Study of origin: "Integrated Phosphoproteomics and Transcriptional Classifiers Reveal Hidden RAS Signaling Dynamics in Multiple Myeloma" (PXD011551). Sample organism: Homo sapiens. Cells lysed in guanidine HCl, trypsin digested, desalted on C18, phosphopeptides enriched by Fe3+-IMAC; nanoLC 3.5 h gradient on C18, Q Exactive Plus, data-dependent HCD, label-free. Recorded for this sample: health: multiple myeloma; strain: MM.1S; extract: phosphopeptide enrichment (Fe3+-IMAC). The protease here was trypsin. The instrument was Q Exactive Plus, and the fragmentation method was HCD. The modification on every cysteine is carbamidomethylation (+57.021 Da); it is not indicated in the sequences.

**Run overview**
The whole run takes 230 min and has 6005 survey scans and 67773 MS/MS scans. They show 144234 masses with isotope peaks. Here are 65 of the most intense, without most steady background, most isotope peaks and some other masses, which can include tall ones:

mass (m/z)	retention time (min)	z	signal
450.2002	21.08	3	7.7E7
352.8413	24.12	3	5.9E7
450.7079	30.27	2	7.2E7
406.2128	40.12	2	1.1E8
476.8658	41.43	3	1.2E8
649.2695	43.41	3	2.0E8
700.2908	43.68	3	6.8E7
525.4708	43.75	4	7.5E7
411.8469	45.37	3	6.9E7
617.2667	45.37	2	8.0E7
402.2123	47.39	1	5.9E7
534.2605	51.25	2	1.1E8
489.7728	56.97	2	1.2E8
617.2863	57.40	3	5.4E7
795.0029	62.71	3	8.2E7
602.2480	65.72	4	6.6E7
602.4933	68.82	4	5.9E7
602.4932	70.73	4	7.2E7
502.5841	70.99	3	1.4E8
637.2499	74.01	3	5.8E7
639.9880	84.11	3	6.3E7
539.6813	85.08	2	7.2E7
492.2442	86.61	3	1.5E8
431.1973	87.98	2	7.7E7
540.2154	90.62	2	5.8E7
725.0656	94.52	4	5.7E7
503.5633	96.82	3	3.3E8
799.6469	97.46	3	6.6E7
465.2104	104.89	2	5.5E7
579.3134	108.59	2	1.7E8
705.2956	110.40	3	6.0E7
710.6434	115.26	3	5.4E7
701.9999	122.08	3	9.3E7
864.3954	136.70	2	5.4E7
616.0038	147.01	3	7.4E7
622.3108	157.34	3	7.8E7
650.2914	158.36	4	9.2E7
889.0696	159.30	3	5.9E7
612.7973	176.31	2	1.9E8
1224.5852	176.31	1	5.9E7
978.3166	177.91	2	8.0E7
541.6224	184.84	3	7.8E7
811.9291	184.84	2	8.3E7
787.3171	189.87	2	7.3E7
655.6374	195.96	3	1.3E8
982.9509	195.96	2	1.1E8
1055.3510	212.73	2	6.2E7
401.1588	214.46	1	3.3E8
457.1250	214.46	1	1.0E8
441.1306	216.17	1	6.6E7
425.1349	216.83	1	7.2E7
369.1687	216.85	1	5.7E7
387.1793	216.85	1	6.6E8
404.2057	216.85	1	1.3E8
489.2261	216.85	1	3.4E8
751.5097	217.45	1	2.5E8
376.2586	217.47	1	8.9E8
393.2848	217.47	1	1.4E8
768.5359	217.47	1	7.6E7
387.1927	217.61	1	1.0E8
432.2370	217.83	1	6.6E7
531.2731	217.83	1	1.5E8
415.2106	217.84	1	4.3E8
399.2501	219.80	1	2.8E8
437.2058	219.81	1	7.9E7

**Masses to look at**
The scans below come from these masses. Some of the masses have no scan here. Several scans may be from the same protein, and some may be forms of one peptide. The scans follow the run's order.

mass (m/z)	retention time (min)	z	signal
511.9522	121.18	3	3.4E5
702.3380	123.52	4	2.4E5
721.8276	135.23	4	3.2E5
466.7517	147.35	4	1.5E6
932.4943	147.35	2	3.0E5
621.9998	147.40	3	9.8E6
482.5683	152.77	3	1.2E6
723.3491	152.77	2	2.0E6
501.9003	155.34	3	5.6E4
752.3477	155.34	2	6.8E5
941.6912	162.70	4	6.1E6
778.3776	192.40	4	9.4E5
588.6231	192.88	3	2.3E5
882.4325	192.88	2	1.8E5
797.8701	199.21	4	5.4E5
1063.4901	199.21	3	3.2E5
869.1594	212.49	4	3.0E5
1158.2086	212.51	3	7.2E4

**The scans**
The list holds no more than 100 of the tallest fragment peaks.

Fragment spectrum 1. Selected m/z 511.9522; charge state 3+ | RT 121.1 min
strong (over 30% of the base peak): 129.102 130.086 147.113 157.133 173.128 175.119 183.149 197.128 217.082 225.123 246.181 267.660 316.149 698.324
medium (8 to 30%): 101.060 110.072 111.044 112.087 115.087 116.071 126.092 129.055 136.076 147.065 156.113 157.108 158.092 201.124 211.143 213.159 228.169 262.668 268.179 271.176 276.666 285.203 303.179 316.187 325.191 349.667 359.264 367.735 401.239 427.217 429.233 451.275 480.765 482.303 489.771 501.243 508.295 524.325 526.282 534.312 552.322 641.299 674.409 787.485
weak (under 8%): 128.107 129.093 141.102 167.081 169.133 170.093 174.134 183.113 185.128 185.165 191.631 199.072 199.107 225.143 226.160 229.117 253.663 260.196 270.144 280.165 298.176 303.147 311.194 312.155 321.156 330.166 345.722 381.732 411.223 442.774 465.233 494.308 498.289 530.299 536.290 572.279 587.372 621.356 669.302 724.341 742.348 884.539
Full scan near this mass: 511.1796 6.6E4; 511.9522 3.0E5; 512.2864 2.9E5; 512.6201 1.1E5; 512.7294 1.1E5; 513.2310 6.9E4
Putative IDs:
#1 RKPS[Phospho]TPLSEVIVK (confidence 0.55)
#2 RKPST[Phospho]PLSEVIVK (confidence 0.40)
The site of the modification is ambiguous.
Peaks accounted for (best match):
147.113 y1
246.181 y2
359.264 y3
587.372 y5
674.409 y6
787.485 y7
884.539 y8
442.774 y8++
285.203 b2
191.631 b3++
129.102 y1-H2O
130.086 y1-NH3
228.169 y2-H2O
268.179 b2-NH3
451.275 b4-H3PO4
552.322 b5-H3PO4
276.666 b5-H3PO4++
325.191 b6-H3PO4++
381.732 b7-H3PO4++
465.233 b8-H2O++
489.771 b9-H3PO4++
280.165 int(PLS-H2O)
298.176 int(PLS)
312.155 int(LSE-H2O)
316.149 int(SEV)
330.166 int(LSE)
427.217 int(PLSE)
429.233 int(LSEV)
526.282 int(PLSEV)
112.087 immonium R-NH3

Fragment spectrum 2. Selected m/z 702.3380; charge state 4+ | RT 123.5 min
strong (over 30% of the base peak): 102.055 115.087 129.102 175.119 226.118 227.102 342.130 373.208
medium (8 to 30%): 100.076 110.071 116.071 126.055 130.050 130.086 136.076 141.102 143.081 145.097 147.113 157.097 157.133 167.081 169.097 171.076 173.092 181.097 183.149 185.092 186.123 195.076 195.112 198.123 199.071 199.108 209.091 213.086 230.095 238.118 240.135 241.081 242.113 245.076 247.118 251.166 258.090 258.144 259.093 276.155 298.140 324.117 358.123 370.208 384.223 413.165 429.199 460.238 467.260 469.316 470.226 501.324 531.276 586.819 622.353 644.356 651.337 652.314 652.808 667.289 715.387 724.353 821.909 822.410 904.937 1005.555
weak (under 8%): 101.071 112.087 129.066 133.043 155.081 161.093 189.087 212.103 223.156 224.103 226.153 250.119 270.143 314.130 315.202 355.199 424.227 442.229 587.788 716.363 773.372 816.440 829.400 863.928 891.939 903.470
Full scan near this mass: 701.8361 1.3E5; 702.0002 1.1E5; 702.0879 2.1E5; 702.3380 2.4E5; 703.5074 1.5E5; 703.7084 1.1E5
Putative IDs:
#1 STPQPPSGKTT[Phospho]PNSGDVQVTEDAVRR isolated at M+2 (confidence 0.30)
#2 STPQPPS[Phospho]GKTTPNSGDVQVTEDAVRR isolated at M+2 (confidence 0.20)
#3 ST[Phospho]PQPPSGKTTPNSGDVQVTEDAVRR isolated at M+2 (confidence 0.20)
#4 STPQPPSGKT[Phospho]TPNSGDVQVTEDAVRR isolated at M+2 (confidence 0.10)
#5 other (confidence 0.20)
The site of the modification is ambiguous.
Peaks accounted for (best match):
175.119 y1
501.324 y4
251.166 y4++
586.819 y10++
716.363 y13++
821.909 y15++
189.087 b2
171.076 b2-H2O
161.093 a2
258.144 a3
101.071 immonium Q
102.055 immonium E
112.087 immonium R-NH3
822.410 y15++ M+1

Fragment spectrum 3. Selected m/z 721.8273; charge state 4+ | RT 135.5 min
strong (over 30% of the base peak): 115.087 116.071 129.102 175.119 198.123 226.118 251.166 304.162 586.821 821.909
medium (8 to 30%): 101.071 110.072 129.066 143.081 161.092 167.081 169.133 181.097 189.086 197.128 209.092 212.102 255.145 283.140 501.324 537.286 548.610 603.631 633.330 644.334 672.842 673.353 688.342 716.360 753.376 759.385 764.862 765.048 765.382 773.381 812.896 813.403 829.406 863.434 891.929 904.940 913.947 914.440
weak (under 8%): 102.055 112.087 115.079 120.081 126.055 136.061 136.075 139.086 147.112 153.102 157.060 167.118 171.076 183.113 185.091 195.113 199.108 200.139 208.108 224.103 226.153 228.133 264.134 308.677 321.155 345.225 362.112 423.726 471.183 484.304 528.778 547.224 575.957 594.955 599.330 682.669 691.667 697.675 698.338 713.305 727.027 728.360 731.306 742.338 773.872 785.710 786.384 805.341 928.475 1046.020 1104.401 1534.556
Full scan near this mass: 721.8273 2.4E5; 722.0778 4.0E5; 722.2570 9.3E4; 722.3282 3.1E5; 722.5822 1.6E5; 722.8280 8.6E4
Putative IDs:
#1 STPQPPS[Phospho]GKTT[Phospho]PNSGDVQVTEDAVRR (confidence 0.65)
#2 ST[Phospho]PQPPSGKTT[Phospho]PNSGDVQVTEDAVRR (confidence 0.20)
#3 S[Phospho]TPQPPSGKTT[Phospho]PNSGDVQVTEDAVRR (confidence 0.05)
The site of the modification is ambiguous.
Peaks accounted for (best match):
175.119 y1
501.324 y4
251.166 y4++
308.677 y5++
423.726 y7++
537.286 y9++
586.821 y10++
644.334 y11++
672.842 y12++
716.360 y13++
773.381 y14++
821.909 y15++
189.086 b2
599.330 y5-NH3
728.360 y6-NH3
829.406 y7-NH3
928.475 y8-NH3
528.778 y9-NH3++
764.862 y14-NH3++
812.896 y15-H2O++
863.434 y16-H3PO4++
913.947 y17-H3PO4++
171.076 b2-H2O
161.092 a2
362.112 int(PPS[Phospho])
471.183 int(PNSGD)
547.224 int(PPS[Phospho]GK)
101.071 immonium Q
102.055 immonium E
112.087 immonium R-NH3
813.403 y15-H2O++ M+1

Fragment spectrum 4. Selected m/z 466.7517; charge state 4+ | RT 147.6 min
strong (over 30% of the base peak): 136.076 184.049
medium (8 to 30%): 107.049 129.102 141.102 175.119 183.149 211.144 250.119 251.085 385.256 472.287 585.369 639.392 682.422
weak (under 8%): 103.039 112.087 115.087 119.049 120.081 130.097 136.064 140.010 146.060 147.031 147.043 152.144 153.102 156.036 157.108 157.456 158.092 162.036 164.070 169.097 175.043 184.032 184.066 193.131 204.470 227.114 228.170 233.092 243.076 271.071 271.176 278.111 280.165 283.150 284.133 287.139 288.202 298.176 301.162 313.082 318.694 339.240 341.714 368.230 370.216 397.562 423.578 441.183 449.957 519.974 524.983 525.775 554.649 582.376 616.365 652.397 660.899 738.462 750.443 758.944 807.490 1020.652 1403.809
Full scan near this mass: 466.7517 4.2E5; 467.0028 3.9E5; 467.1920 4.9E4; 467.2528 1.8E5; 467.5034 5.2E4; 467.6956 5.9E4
Putative IDs:
#1 NYS[Phospho]VGSRPLKPLSPLR (confidence 0.90)
Peaks accounted for:
175.119 y1
288.202 y2
385.256 y3
193.131 y3++
472.287 y4
585.369 y5
682.422 y6
341.714 y6++
1020.652 y9
660.899 y12++
278.111 b2
157.108 y1-H2O
158.092 y1-NH3
271.176 y2-NH3
368.230 y3-NH3
652.397 y12-NH3++
250.119 a2
280.165 int(PLS-H2O)
283.150 int(GSR-H2O)
298.176 int(PLS)
301.162 int(GSR)
339.240 int(PLK)
112.087 immonium R-NH3
136.076 immonium Y

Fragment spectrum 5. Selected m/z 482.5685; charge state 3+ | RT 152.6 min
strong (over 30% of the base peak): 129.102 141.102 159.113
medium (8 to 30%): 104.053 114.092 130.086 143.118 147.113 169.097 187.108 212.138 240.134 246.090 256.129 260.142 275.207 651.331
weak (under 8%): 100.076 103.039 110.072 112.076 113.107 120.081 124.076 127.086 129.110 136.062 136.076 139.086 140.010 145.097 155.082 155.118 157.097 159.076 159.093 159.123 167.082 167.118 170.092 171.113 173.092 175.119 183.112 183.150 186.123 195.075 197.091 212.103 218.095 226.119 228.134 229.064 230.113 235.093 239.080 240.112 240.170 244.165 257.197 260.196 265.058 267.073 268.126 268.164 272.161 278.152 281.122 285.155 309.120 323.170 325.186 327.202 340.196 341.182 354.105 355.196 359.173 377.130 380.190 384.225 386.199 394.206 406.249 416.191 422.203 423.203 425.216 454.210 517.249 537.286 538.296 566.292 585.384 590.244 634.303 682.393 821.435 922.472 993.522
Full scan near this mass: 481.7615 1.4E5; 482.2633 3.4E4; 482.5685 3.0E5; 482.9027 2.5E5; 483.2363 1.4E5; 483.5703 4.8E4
Putative IDs:
#1 S[Phospho]VSVATGLNMMKK (confidence 0.90)
#2 SVS[Phospho]VATGLNMMKK (confidence 0.10)
The site of the modification is ambiguous.
Peaks accounted for (best match):
147.113 y1
275.207 y2
406.249 y3
537.286 y4
651.331 y5
821.435 y7
993.522 y9
267.073 b2
354.105 b3
129.102 y1-H2O
130.086 y1-NH3
257.197 y2-H2O
634.303 y5-NH3
169.097 b2-H3PO4
256.129 b3-H3PO4
355.196 b4-H3PO4
140.010 a1
239.080 a2
212.103 int(ATG-H2O)
230.113 int(ATG)
272.161 int(VAT)
285.155 int(GLN)
359.173 int(LNM)
377.130 int(NMM)
104.053 immonium M

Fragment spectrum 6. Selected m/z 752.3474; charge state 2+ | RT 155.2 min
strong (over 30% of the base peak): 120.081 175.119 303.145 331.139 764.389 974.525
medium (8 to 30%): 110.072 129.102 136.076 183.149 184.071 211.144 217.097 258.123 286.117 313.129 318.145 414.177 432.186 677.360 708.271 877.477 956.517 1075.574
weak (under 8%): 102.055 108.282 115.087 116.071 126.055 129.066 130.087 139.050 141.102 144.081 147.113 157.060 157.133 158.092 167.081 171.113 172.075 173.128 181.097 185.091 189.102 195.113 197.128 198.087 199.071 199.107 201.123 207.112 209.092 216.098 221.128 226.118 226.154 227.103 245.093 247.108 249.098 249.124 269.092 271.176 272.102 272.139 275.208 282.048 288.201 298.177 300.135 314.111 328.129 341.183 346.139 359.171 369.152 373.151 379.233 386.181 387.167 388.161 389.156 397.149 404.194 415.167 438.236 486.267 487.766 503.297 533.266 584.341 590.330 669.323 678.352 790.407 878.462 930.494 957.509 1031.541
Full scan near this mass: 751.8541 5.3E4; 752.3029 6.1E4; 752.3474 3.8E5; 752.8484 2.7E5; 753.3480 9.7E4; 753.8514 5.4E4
Putative IDs:
#1 NS[Phospho]FTPLSSSNTIR (confidence 0.99)
Peaks accounted for:
175.119 y1
288.201 y2
503.297 y4
590.330 y5
677.360 y6
764.389 y7
877.477 y8
974.525 y9
487.766 y9++
1075.574 y10
282.048 b2
158.092 y1-NH3
271.176 y2-NH3
486.267 y4-NH3
956.517 y9-H2O
957.509 y9-NH3
184.071 b2-H3PO4
331.139 b3-H3PO4
432.186 b4-H3PO4
171.113 int(TP-CO)
173.128 int(LS-CO)
181.097 int(TP-H2O)
183.149 int(PL-CO)
198.087 int(NT-H2O)
199.107 int(TP)
201.123 int(LS)
211.144 int(PL)
216.098 int(NT)
221.128 int(FT-CO)
249.124 int(FT)
298.177 int(PLS)
120.081 immonium F

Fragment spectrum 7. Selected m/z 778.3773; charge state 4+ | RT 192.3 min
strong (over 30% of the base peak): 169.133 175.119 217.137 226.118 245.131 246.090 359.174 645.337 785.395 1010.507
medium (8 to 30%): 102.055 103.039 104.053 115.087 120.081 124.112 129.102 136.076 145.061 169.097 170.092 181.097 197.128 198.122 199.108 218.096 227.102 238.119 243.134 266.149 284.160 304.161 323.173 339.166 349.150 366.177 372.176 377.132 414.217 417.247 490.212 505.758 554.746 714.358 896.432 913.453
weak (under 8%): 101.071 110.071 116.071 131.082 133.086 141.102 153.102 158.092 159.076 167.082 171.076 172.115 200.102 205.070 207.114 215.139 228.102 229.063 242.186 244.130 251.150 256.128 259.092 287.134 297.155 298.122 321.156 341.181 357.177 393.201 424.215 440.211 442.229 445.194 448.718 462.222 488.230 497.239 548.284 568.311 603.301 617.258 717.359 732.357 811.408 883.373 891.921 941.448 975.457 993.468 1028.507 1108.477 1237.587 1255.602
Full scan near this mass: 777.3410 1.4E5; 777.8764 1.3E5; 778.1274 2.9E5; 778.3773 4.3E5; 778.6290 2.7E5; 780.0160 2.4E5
Putative IDs:
#1 IMNMIEEIKTPASTPVSGTPQAS[Phospho]PMIER isolated at M+2 (confidence 0.99)
Peaks accounted for:
175.119 y1
304.161 y2
417.247 y3
548.284 y4
645.337 y5
323.173 y5++
883.373 y7
1108.477 y9
554.746 y9++
245.131 b2
359.174 b3
490.212 b4
603.301 b5
158.092 y1-NH3
287.134 y2-NH3
714.358 y6-H3PO4
785.395 y7-H3PO4
393.201 y7-H3PO4++
913.453 y8-H3PO4
1010.507 y9-H3PO4
505.758 y9-H3PO4++
1255.602 y12-H3PO4
217.137 a2
462.222 a4
226.118 int(VSG-H2O)
238.119 int(PAS-H2O)
244.130 int(VSG)
256.128 int(PAS)
266.149 int(PVS-H2O)
284.160 int(PVS)
297.155 int(PQA)
341.181 int(PVSG)
357.177 int(TPAS)
372.176 int(IEE)
377.132 int(MNM)
442.229 int(PVSGT)
101.071 immonium Q
102.055 immonium E
104.053 immonium M

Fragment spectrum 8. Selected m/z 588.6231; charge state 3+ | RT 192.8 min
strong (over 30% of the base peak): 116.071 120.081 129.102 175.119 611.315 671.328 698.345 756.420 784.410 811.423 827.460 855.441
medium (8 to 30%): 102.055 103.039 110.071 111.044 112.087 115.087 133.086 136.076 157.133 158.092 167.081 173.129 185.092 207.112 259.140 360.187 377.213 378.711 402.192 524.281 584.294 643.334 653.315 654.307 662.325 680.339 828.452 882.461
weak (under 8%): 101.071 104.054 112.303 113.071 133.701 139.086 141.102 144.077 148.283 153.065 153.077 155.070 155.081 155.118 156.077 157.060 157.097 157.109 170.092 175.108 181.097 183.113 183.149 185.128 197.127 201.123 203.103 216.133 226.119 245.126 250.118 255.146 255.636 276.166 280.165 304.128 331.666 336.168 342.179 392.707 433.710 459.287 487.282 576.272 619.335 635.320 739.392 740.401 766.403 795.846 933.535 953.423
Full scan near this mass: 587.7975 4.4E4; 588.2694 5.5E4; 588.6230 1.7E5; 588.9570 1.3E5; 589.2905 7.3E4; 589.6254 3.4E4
Putative IDs:
#1 NMRLS[Phospho]SLALSSFTTR (confidence 0.70)
#2 NMRLSS[Phospho]LALSSFTTR (confidence 0.25)
The site of the modification is ambiguous.
Peaks accounted for (best match):
175.119 y1
276.166 y2
377.213 y3
524.281 y4
611.315 y5
698.345 y6
811.423 y7
882.461 y8
402.192 b3
953.423 b8
157.109 y1-H2O
158.092 y1-NH3
259.140 y2-NH3
360.187 y3-NH3
680.339 y6-H2O
584.294 b5-H3PO4
671.328 b6-H3PO4
336.168 b6-H3PO4++
784.410 b7-H3PO4
392.707 b7-H3PO4++
855.441 b8-H3PO4
157.133 int(LA-CO)
173.129 int(SL-CO)
175.108 int(TT-CO)
183.113 int(SL-H2O)
185.092 int(TT-H2O)
185.128 int(LA)
201.123 int(SL)
203.103 int(TT)
104.054 immonium M
112.087 immonium R-NH3
120.081 immonium F

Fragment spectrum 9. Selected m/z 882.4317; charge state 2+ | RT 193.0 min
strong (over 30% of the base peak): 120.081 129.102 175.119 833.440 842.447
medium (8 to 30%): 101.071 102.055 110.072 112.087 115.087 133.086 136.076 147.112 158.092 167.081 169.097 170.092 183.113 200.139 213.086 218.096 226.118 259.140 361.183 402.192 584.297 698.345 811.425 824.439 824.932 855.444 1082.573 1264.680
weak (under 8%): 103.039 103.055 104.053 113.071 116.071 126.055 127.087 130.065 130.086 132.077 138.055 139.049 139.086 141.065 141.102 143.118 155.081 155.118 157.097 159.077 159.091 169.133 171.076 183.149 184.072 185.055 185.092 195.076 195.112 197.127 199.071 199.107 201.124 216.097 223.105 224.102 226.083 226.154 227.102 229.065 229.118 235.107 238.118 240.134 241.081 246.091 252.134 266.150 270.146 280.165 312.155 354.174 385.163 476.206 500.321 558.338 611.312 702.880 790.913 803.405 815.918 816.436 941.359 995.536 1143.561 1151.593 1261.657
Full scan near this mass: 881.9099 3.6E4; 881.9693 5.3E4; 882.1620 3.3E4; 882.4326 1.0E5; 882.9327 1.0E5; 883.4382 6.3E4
Putative IDs:
#1 NMRLS[Phospho]SLALSSFTTR (confidence 0.95)
Peaks accounted for:
175.119 y1
611.312 y5
698.345 y6
811.425 y7
995.536 y9
1082.573 y10
246.091 b2
402.192 b3
158.092 y1-NH3
259.140 y2-NH3
1151.593 y11-H3PO4
1264.680 y12-H3PO4
229.065 b2-NH3
385.163 b3-NH3
584.297 b5-H3PO4
855.444 b8-H3PO4
218.096 a2
833.440 prec-H3PO4++
104.053 immonium M
112.087 immonium R-NH3
120.081 immonium F

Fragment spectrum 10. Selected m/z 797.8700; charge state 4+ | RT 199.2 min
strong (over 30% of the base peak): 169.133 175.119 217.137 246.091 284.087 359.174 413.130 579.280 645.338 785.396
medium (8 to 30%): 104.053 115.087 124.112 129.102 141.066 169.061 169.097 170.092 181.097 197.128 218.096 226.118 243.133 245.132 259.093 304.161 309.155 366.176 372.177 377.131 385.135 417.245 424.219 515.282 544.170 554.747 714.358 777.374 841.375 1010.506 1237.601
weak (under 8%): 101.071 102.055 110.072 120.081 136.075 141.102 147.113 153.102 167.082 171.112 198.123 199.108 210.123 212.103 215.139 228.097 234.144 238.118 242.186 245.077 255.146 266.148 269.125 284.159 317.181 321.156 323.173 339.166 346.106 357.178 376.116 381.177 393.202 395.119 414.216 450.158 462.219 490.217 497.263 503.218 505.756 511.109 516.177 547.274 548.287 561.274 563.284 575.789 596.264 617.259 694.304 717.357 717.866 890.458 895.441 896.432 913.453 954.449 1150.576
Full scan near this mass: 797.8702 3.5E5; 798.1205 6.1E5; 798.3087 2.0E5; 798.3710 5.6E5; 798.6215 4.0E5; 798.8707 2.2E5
Putative IDs:
#1 IMNMIEEIKTPASTPVSGT[Phospho]PQAS[Phospho]PMIER (confidence 0.60)
#2 IMNMIEEIKT[Phospho]PASTPVSGTPQAS[Phospho]PMIER (confidence 0.10)
#3 IMNMIEEIKTPAST[Phospho]PVSGTPQAS[Phospho]PMIER (confidence 0.10)
#4 IMNMIEEIKTPASTPVS[Phospho]GTPQAS[Phospho]PMIER (confidence 0.05)
#5 other (confidence 0.15)
The site of the modification is ambiguous.
Peaks accounted for (best match):
175.119 y1
304.161 y2
417.245 y3
548.287 y4
645.338 y5
323.173 y5++
554.747 y9++
245.132 b2
359.174 b3
490.217 b4
714.358 y6-H3PO4
785.396 y7-H3PO4
393.202 y7-H3PO4++
913.453 y8-H3PO4
1010.506 y9-H3PO4
505.756 y9-H3PO4++
596.264 y10-H3PO4++
217.137 a2
462.219 a4
266.148 int(PVS-H2O)
284.159 int(PVS)
357.178 int(TPAS)
372.177 int(IEE)
377.131 int(MNM)
503.218 int(MIEE)
101.071 immonium Q
102.055 immonium E
104.053 immonium M

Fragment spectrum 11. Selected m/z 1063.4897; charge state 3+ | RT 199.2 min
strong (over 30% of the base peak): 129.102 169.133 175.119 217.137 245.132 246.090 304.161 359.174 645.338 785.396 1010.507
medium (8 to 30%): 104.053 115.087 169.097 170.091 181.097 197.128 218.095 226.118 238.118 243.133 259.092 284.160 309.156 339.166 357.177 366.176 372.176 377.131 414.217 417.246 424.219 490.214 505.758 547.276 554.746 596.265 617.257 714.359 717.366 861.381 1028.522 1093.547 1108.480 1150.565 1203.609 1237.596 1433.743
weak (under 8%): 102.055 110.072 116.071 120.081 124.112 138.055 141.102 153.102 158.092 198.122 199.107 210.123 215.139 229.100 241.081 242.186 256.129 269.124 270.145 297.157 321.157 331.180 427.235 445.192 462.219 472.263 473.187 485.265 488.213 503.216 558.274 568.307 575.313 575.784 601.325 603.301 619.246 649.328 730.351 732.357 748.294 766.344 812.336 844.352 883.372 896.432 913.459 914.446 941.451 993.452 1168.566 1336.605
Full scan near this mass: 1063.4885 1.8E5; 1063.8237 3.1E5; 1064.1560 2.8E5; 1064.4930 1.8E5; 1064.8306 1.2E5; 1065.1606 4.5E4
Putative IDs:
#1 IMNMIEEIKTPASTPVS[Phospho]GTPQAS[Phospho]PMIER (confidence 0.50)
#2 IMNMIEEIKTPASTPVSGT[Phospho]PQAS[Phospho]PMIER (confidence 0.30)
#3 IMNMIEEIKTPAST[Phospho]PVSGTPQAS[Phospho]PMIER (confidence 0.10)
#4 IMNMIEEIKTPAS[Phospho]TPVSGTPQAS[Phospho]PMIER (confidence 0.05)
The site of the modification is ambiguous.
Peaks accounted for (best match):
175.119 y1
304.161 y2
417.246 y3
645.338 y5
812.336 y6
883.372 y7
1108.480 y9
554.746 y9++
245.132 b2
359.174 b3
490.214 b4
603.301 b5
861.381 b7
1203.609 b10
158.092 y1-NH3
714.359 y6-H3PO4
785.396 y7-H3PO4
913.459 y8-H3PO4
1010.507 y9-H3PO4
505.758 y9-H3PO4++
596.265 y10-H2O++
1168.566 y11-H3PO4
766.344 y14-H3PO4++
473.187 b4-NH3
844.352 b7-NH3
217.137 a2
331.180 a3
462.219 a4
141.102 int(PA-CO)
169.097 int(PA)
169.133 int(PV-CO)
181.097 int(TP-H2O)
197.128 int(PV)
198.122 int(PQ-CO)
199.107 int(TP)
215.139 int(IE-CO)
218.095 int(MN-CO)
226.118 int(PQ)
229.100 int(PM)
238.118 int(PAS-H2O)
241.081 int(EE-H2O)
242.186 int(IK)
243.133 int(IE)
246.090 int(MN)
256.129 int(PAS)
259.092 int(EE)
270.145 int(TPA)
297.157 int(PQA)
357.177 int(TPAS)
372.176 int(IEE)
377.131 int(MNM)
503.216 int(MIEE)
619.246 int(PVS[Phospho]GTP)
102.055 immonium E
104.053 immonium M

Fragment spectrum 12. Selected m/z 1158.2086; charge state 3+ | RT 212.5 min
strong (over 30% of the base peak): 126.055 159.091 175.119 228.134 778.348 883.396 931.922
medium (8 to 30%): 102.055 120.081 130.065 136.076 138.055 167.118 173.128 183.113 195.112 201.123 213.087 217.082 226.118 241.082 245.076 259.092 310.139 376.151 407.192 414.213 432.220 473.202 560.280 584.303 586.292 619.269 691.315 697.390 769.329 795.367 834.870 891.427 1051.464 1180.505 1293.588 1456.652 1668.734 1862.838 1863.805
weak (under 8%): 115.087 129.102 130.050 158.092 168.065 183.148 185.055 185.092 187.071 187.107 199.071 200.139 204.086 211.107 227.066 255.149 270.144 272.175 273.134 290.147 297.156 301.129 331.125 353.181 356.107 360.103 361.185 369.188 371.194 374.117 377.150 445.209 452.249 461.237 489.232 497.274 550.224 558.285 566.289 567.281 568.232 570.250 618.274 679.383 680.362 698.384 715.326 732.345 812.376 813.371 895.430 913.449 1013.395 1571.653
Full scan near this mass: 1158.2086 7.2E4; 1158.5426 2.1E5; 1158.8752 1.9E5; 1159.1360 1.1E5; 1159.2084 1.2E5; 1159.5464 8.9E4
Putative IDs:
#1 SIS[Phospho]TVNLSENSSVVIPPPDYLECLSMGAAADR (confidence 0.80)
#2 S[Phospho]ISTVNLSENSSVVIPPPDYLECLSMGAAADR (confidence 0.10)
#3 SIST[Phospho]VNLSENSSVVIPPPDYLECLSMGAAADR (confidence 0.10)
The site of the modification is ambiguous.
Peaks accounted for (best match):
175.119 y1
290.147 y2
361.185 y3
432.220 y4
560.280 y6
691.315 y7
778.348 y8
891.427 y9
1051.464 y10
1180.505 y11
1293.588 y12
1456.652 y13
1668.734 y15
834.870 y15++
883.396 y16++
1862.838 y17
931.922 y17++
201.123 b2
568.232 b5
795.367 b7
158.092 y1-NH3
414.213 y4-H2O
183.113 b2-H2O
270.144 b3-H3PO4
371.194 b4-H3PO4
550.224 b5-H2O
584.303 b6-H3PO4
697.390 b7-H3PO4
173.128 a2
167.118 int(PP-CO)
185.092 int(PD-CO)
187.071 int(AD)
187.107 int(SV)
195.112 int(PP)
199.071 int(SE-H2O)
200.139 int(NL-CO)
213.087 int(PD)
217.082 int(SE)
228.134 int(NL)
310.139 int(PPD)
331.125 int(SEN)
376.151 int(PDY)
407.192 int(PPPD)
473.202 int(PPDY)
489.232 int(PDYL)
618.274 int(PDYLE)
715.326 int(PPDYLE)
102.055 immonium E
136.076 immonium Y

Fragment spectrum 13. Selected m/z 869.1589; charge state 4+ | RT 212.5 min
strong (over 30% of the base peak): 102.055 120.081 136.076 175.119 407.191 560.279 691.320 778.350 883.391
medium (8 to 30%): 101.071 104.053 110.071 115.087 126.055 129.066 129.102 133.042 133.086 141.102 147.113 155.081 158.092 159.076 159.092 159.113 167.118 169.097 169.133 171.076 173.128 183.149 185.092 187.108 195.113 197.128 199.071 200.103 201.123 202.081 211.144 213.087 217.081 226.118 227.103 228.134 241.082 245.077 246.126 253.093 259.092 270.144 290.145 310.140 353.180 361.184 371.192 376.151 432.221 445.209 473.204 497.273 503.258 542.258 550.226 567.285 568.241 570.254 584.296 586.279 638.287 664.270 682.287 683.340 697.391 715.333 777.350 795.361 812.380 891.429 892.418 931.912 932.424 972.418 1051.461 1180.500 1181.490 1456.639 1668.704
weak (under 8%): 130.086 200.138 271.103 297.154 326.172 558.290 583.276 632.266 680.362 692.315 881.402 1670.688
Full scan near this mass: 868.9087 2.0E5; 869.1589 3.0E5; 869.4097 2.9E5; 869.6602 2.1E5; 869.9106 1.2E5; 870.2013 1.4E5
Putative IDs:
#1 SIS[Phospho]TVNLSENSSVVIPPPDYLECLSMGAAADR isolated at M+1 (confidence 0.85)
#2 SIST[Phospho]VNLSENSSVVIPPPDYLECLSMGAAADR isolated at M+1 (confidence 0.10)
The site of the modification is ambiguous.
Peaks accounted for (best match):
175.119 y1
290.145 y2
361.184 y3
432.221 y4
503.258 y5
560.279 y6
691.320 y7
778.350 y8
891.429 y9
1051.461 y10
1180.500 y11
1456.639 y13
1668.704 y15
883.391 y16++
931.912 y17++
201.123 b2
568.241 b5
682.287 b6
795.361 b7
158.092 y1-NH3
542.258 y6-H2O
638.287 y12-H2O++
270.144 b3-H3PO4
371.192 b4-H3PO4
550.226 b5-H2O
584.296 b6-H3PO4
664.270 b6-H2O
697.391 b7-H3PO4
777.350 b7-H2O
173.128 a2
101.071 int(GA-CO)
129.066 int(GA)
159.113 int(SV-CO)
167.118 int(PP-CO)
169.097 int(SV-H2O)
183.149 int(IP-CO)
185.092 int(PD-CO)
187.108 int(SV)
195.113 int(PP)
199.071 int(SE-H2O)
200.103 int(GAA)
200.138 int(NL-CO)
202.081 int(NS)
211.144 int(IP)
213.087 int(PD)
217.081 int(SE)
228.134 int(NL)
310.140 int(PPD)
376.151 int(PDY)
407.191 int(PPPD)
473.204 int(PPDY)
570.254 int(PPPDY)
683.340 int(PPPDYL)
715.333 int(PPDYLE)
102.055 immonium E
104.053 immonium M
133.042 immonium C(cam)
136.076 immonium Y

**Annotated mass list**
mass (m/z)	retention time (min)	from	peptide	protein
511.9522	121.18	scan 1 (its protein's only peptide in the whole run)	RKPS[Phospho]TPLSEVIVK (site uncertain)	TOPBP1 (rests on one peptide)
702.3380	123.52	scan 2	STPQPPSGKTT[Phospho]PNSGDVQVTEDAVRR isolated at M+2 (only a guess)	GTF2F1, if the peptide is right
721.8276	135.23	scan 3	STPQPPS[Phospho]GKTT[Phospho]PNSGDVQVTEDAVRR (site uncertain)	GTF2F1
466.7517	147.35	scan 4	NYS[Phospho]VGSRPLKPLSPLR	PFKFB2
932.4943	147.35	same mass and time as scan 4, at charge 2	NYS[Phospho]VGSRPLKPLSPLR	PFKFB2
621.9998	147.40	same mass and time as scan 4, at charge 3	NYS[Phospho]VGSRPLKPLSPLR	PFKFB2
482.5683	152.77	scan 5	S[Phospho]VSVATGLNMMKK (site uncertain)	BAIAP2L1
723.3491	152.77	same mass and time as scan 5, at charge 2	S[Phospho]VSVATGLNMMKK (site uncertain)	BAIAP2L1
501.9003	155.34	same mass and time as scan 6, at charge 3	NS[Phospho]FTPLSSSNTIR	PFKFB2
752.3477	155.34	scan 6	NS[Phospho]FTPLSSSNTIR	PFKFB2
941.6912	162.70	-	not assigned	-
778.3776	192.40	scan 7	IMNMIEEIKTPASTPVSGTPQAS[Phospho]PMIER isolated at M+2	BAIAP2L1
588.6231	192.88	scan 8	NMRLS[Phospho]SLALSSFTTR (site uncertain)	ATP8B2
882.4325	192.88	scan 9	NMRLS[Phospho]SLALSSFTTR	ATP8B2
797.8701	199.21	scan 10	IMNMIEEIKTPASTPVSGT[Phospho]PQAS[Phospho]PMIER (site uncertain)	BAIAP2L1
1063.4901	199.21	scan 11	IMNMIEEIKTPASTPVS[Phospho]GTPQAS[Phospho]PMIER (site uncertain)	BAIAP2L1
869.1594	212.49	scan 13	SIS[Phospho]TVNLSENSSVVIPPPDYLECLSMGAAADR isolated at M+1 (site uncertain)	BAIAP2L1
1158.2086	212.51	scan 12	SIS[Phospho]TVNLSENSSVVIPPPDYLECLSMGAAADR (site uncertain)	BAIAP2L1

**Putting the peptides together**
- Scans 4 and 6: 2 peptides of 6-phosphofructo-2-kinase/fructose-2,6-bisphosphatase 2 (PFKFB2, O60825). These scans cover residues 465-477 and 481-496 of its 505 residues.
- Scans 5, 7, 10, 11, 12 and 13: 3 peptides of BAR/IMD domain-containing adapter protein 2-like 1 (BAIAP2L1, Q9UHR4). These scans cover residues 239-266, 329-341 and 420-451 of its 511 residues.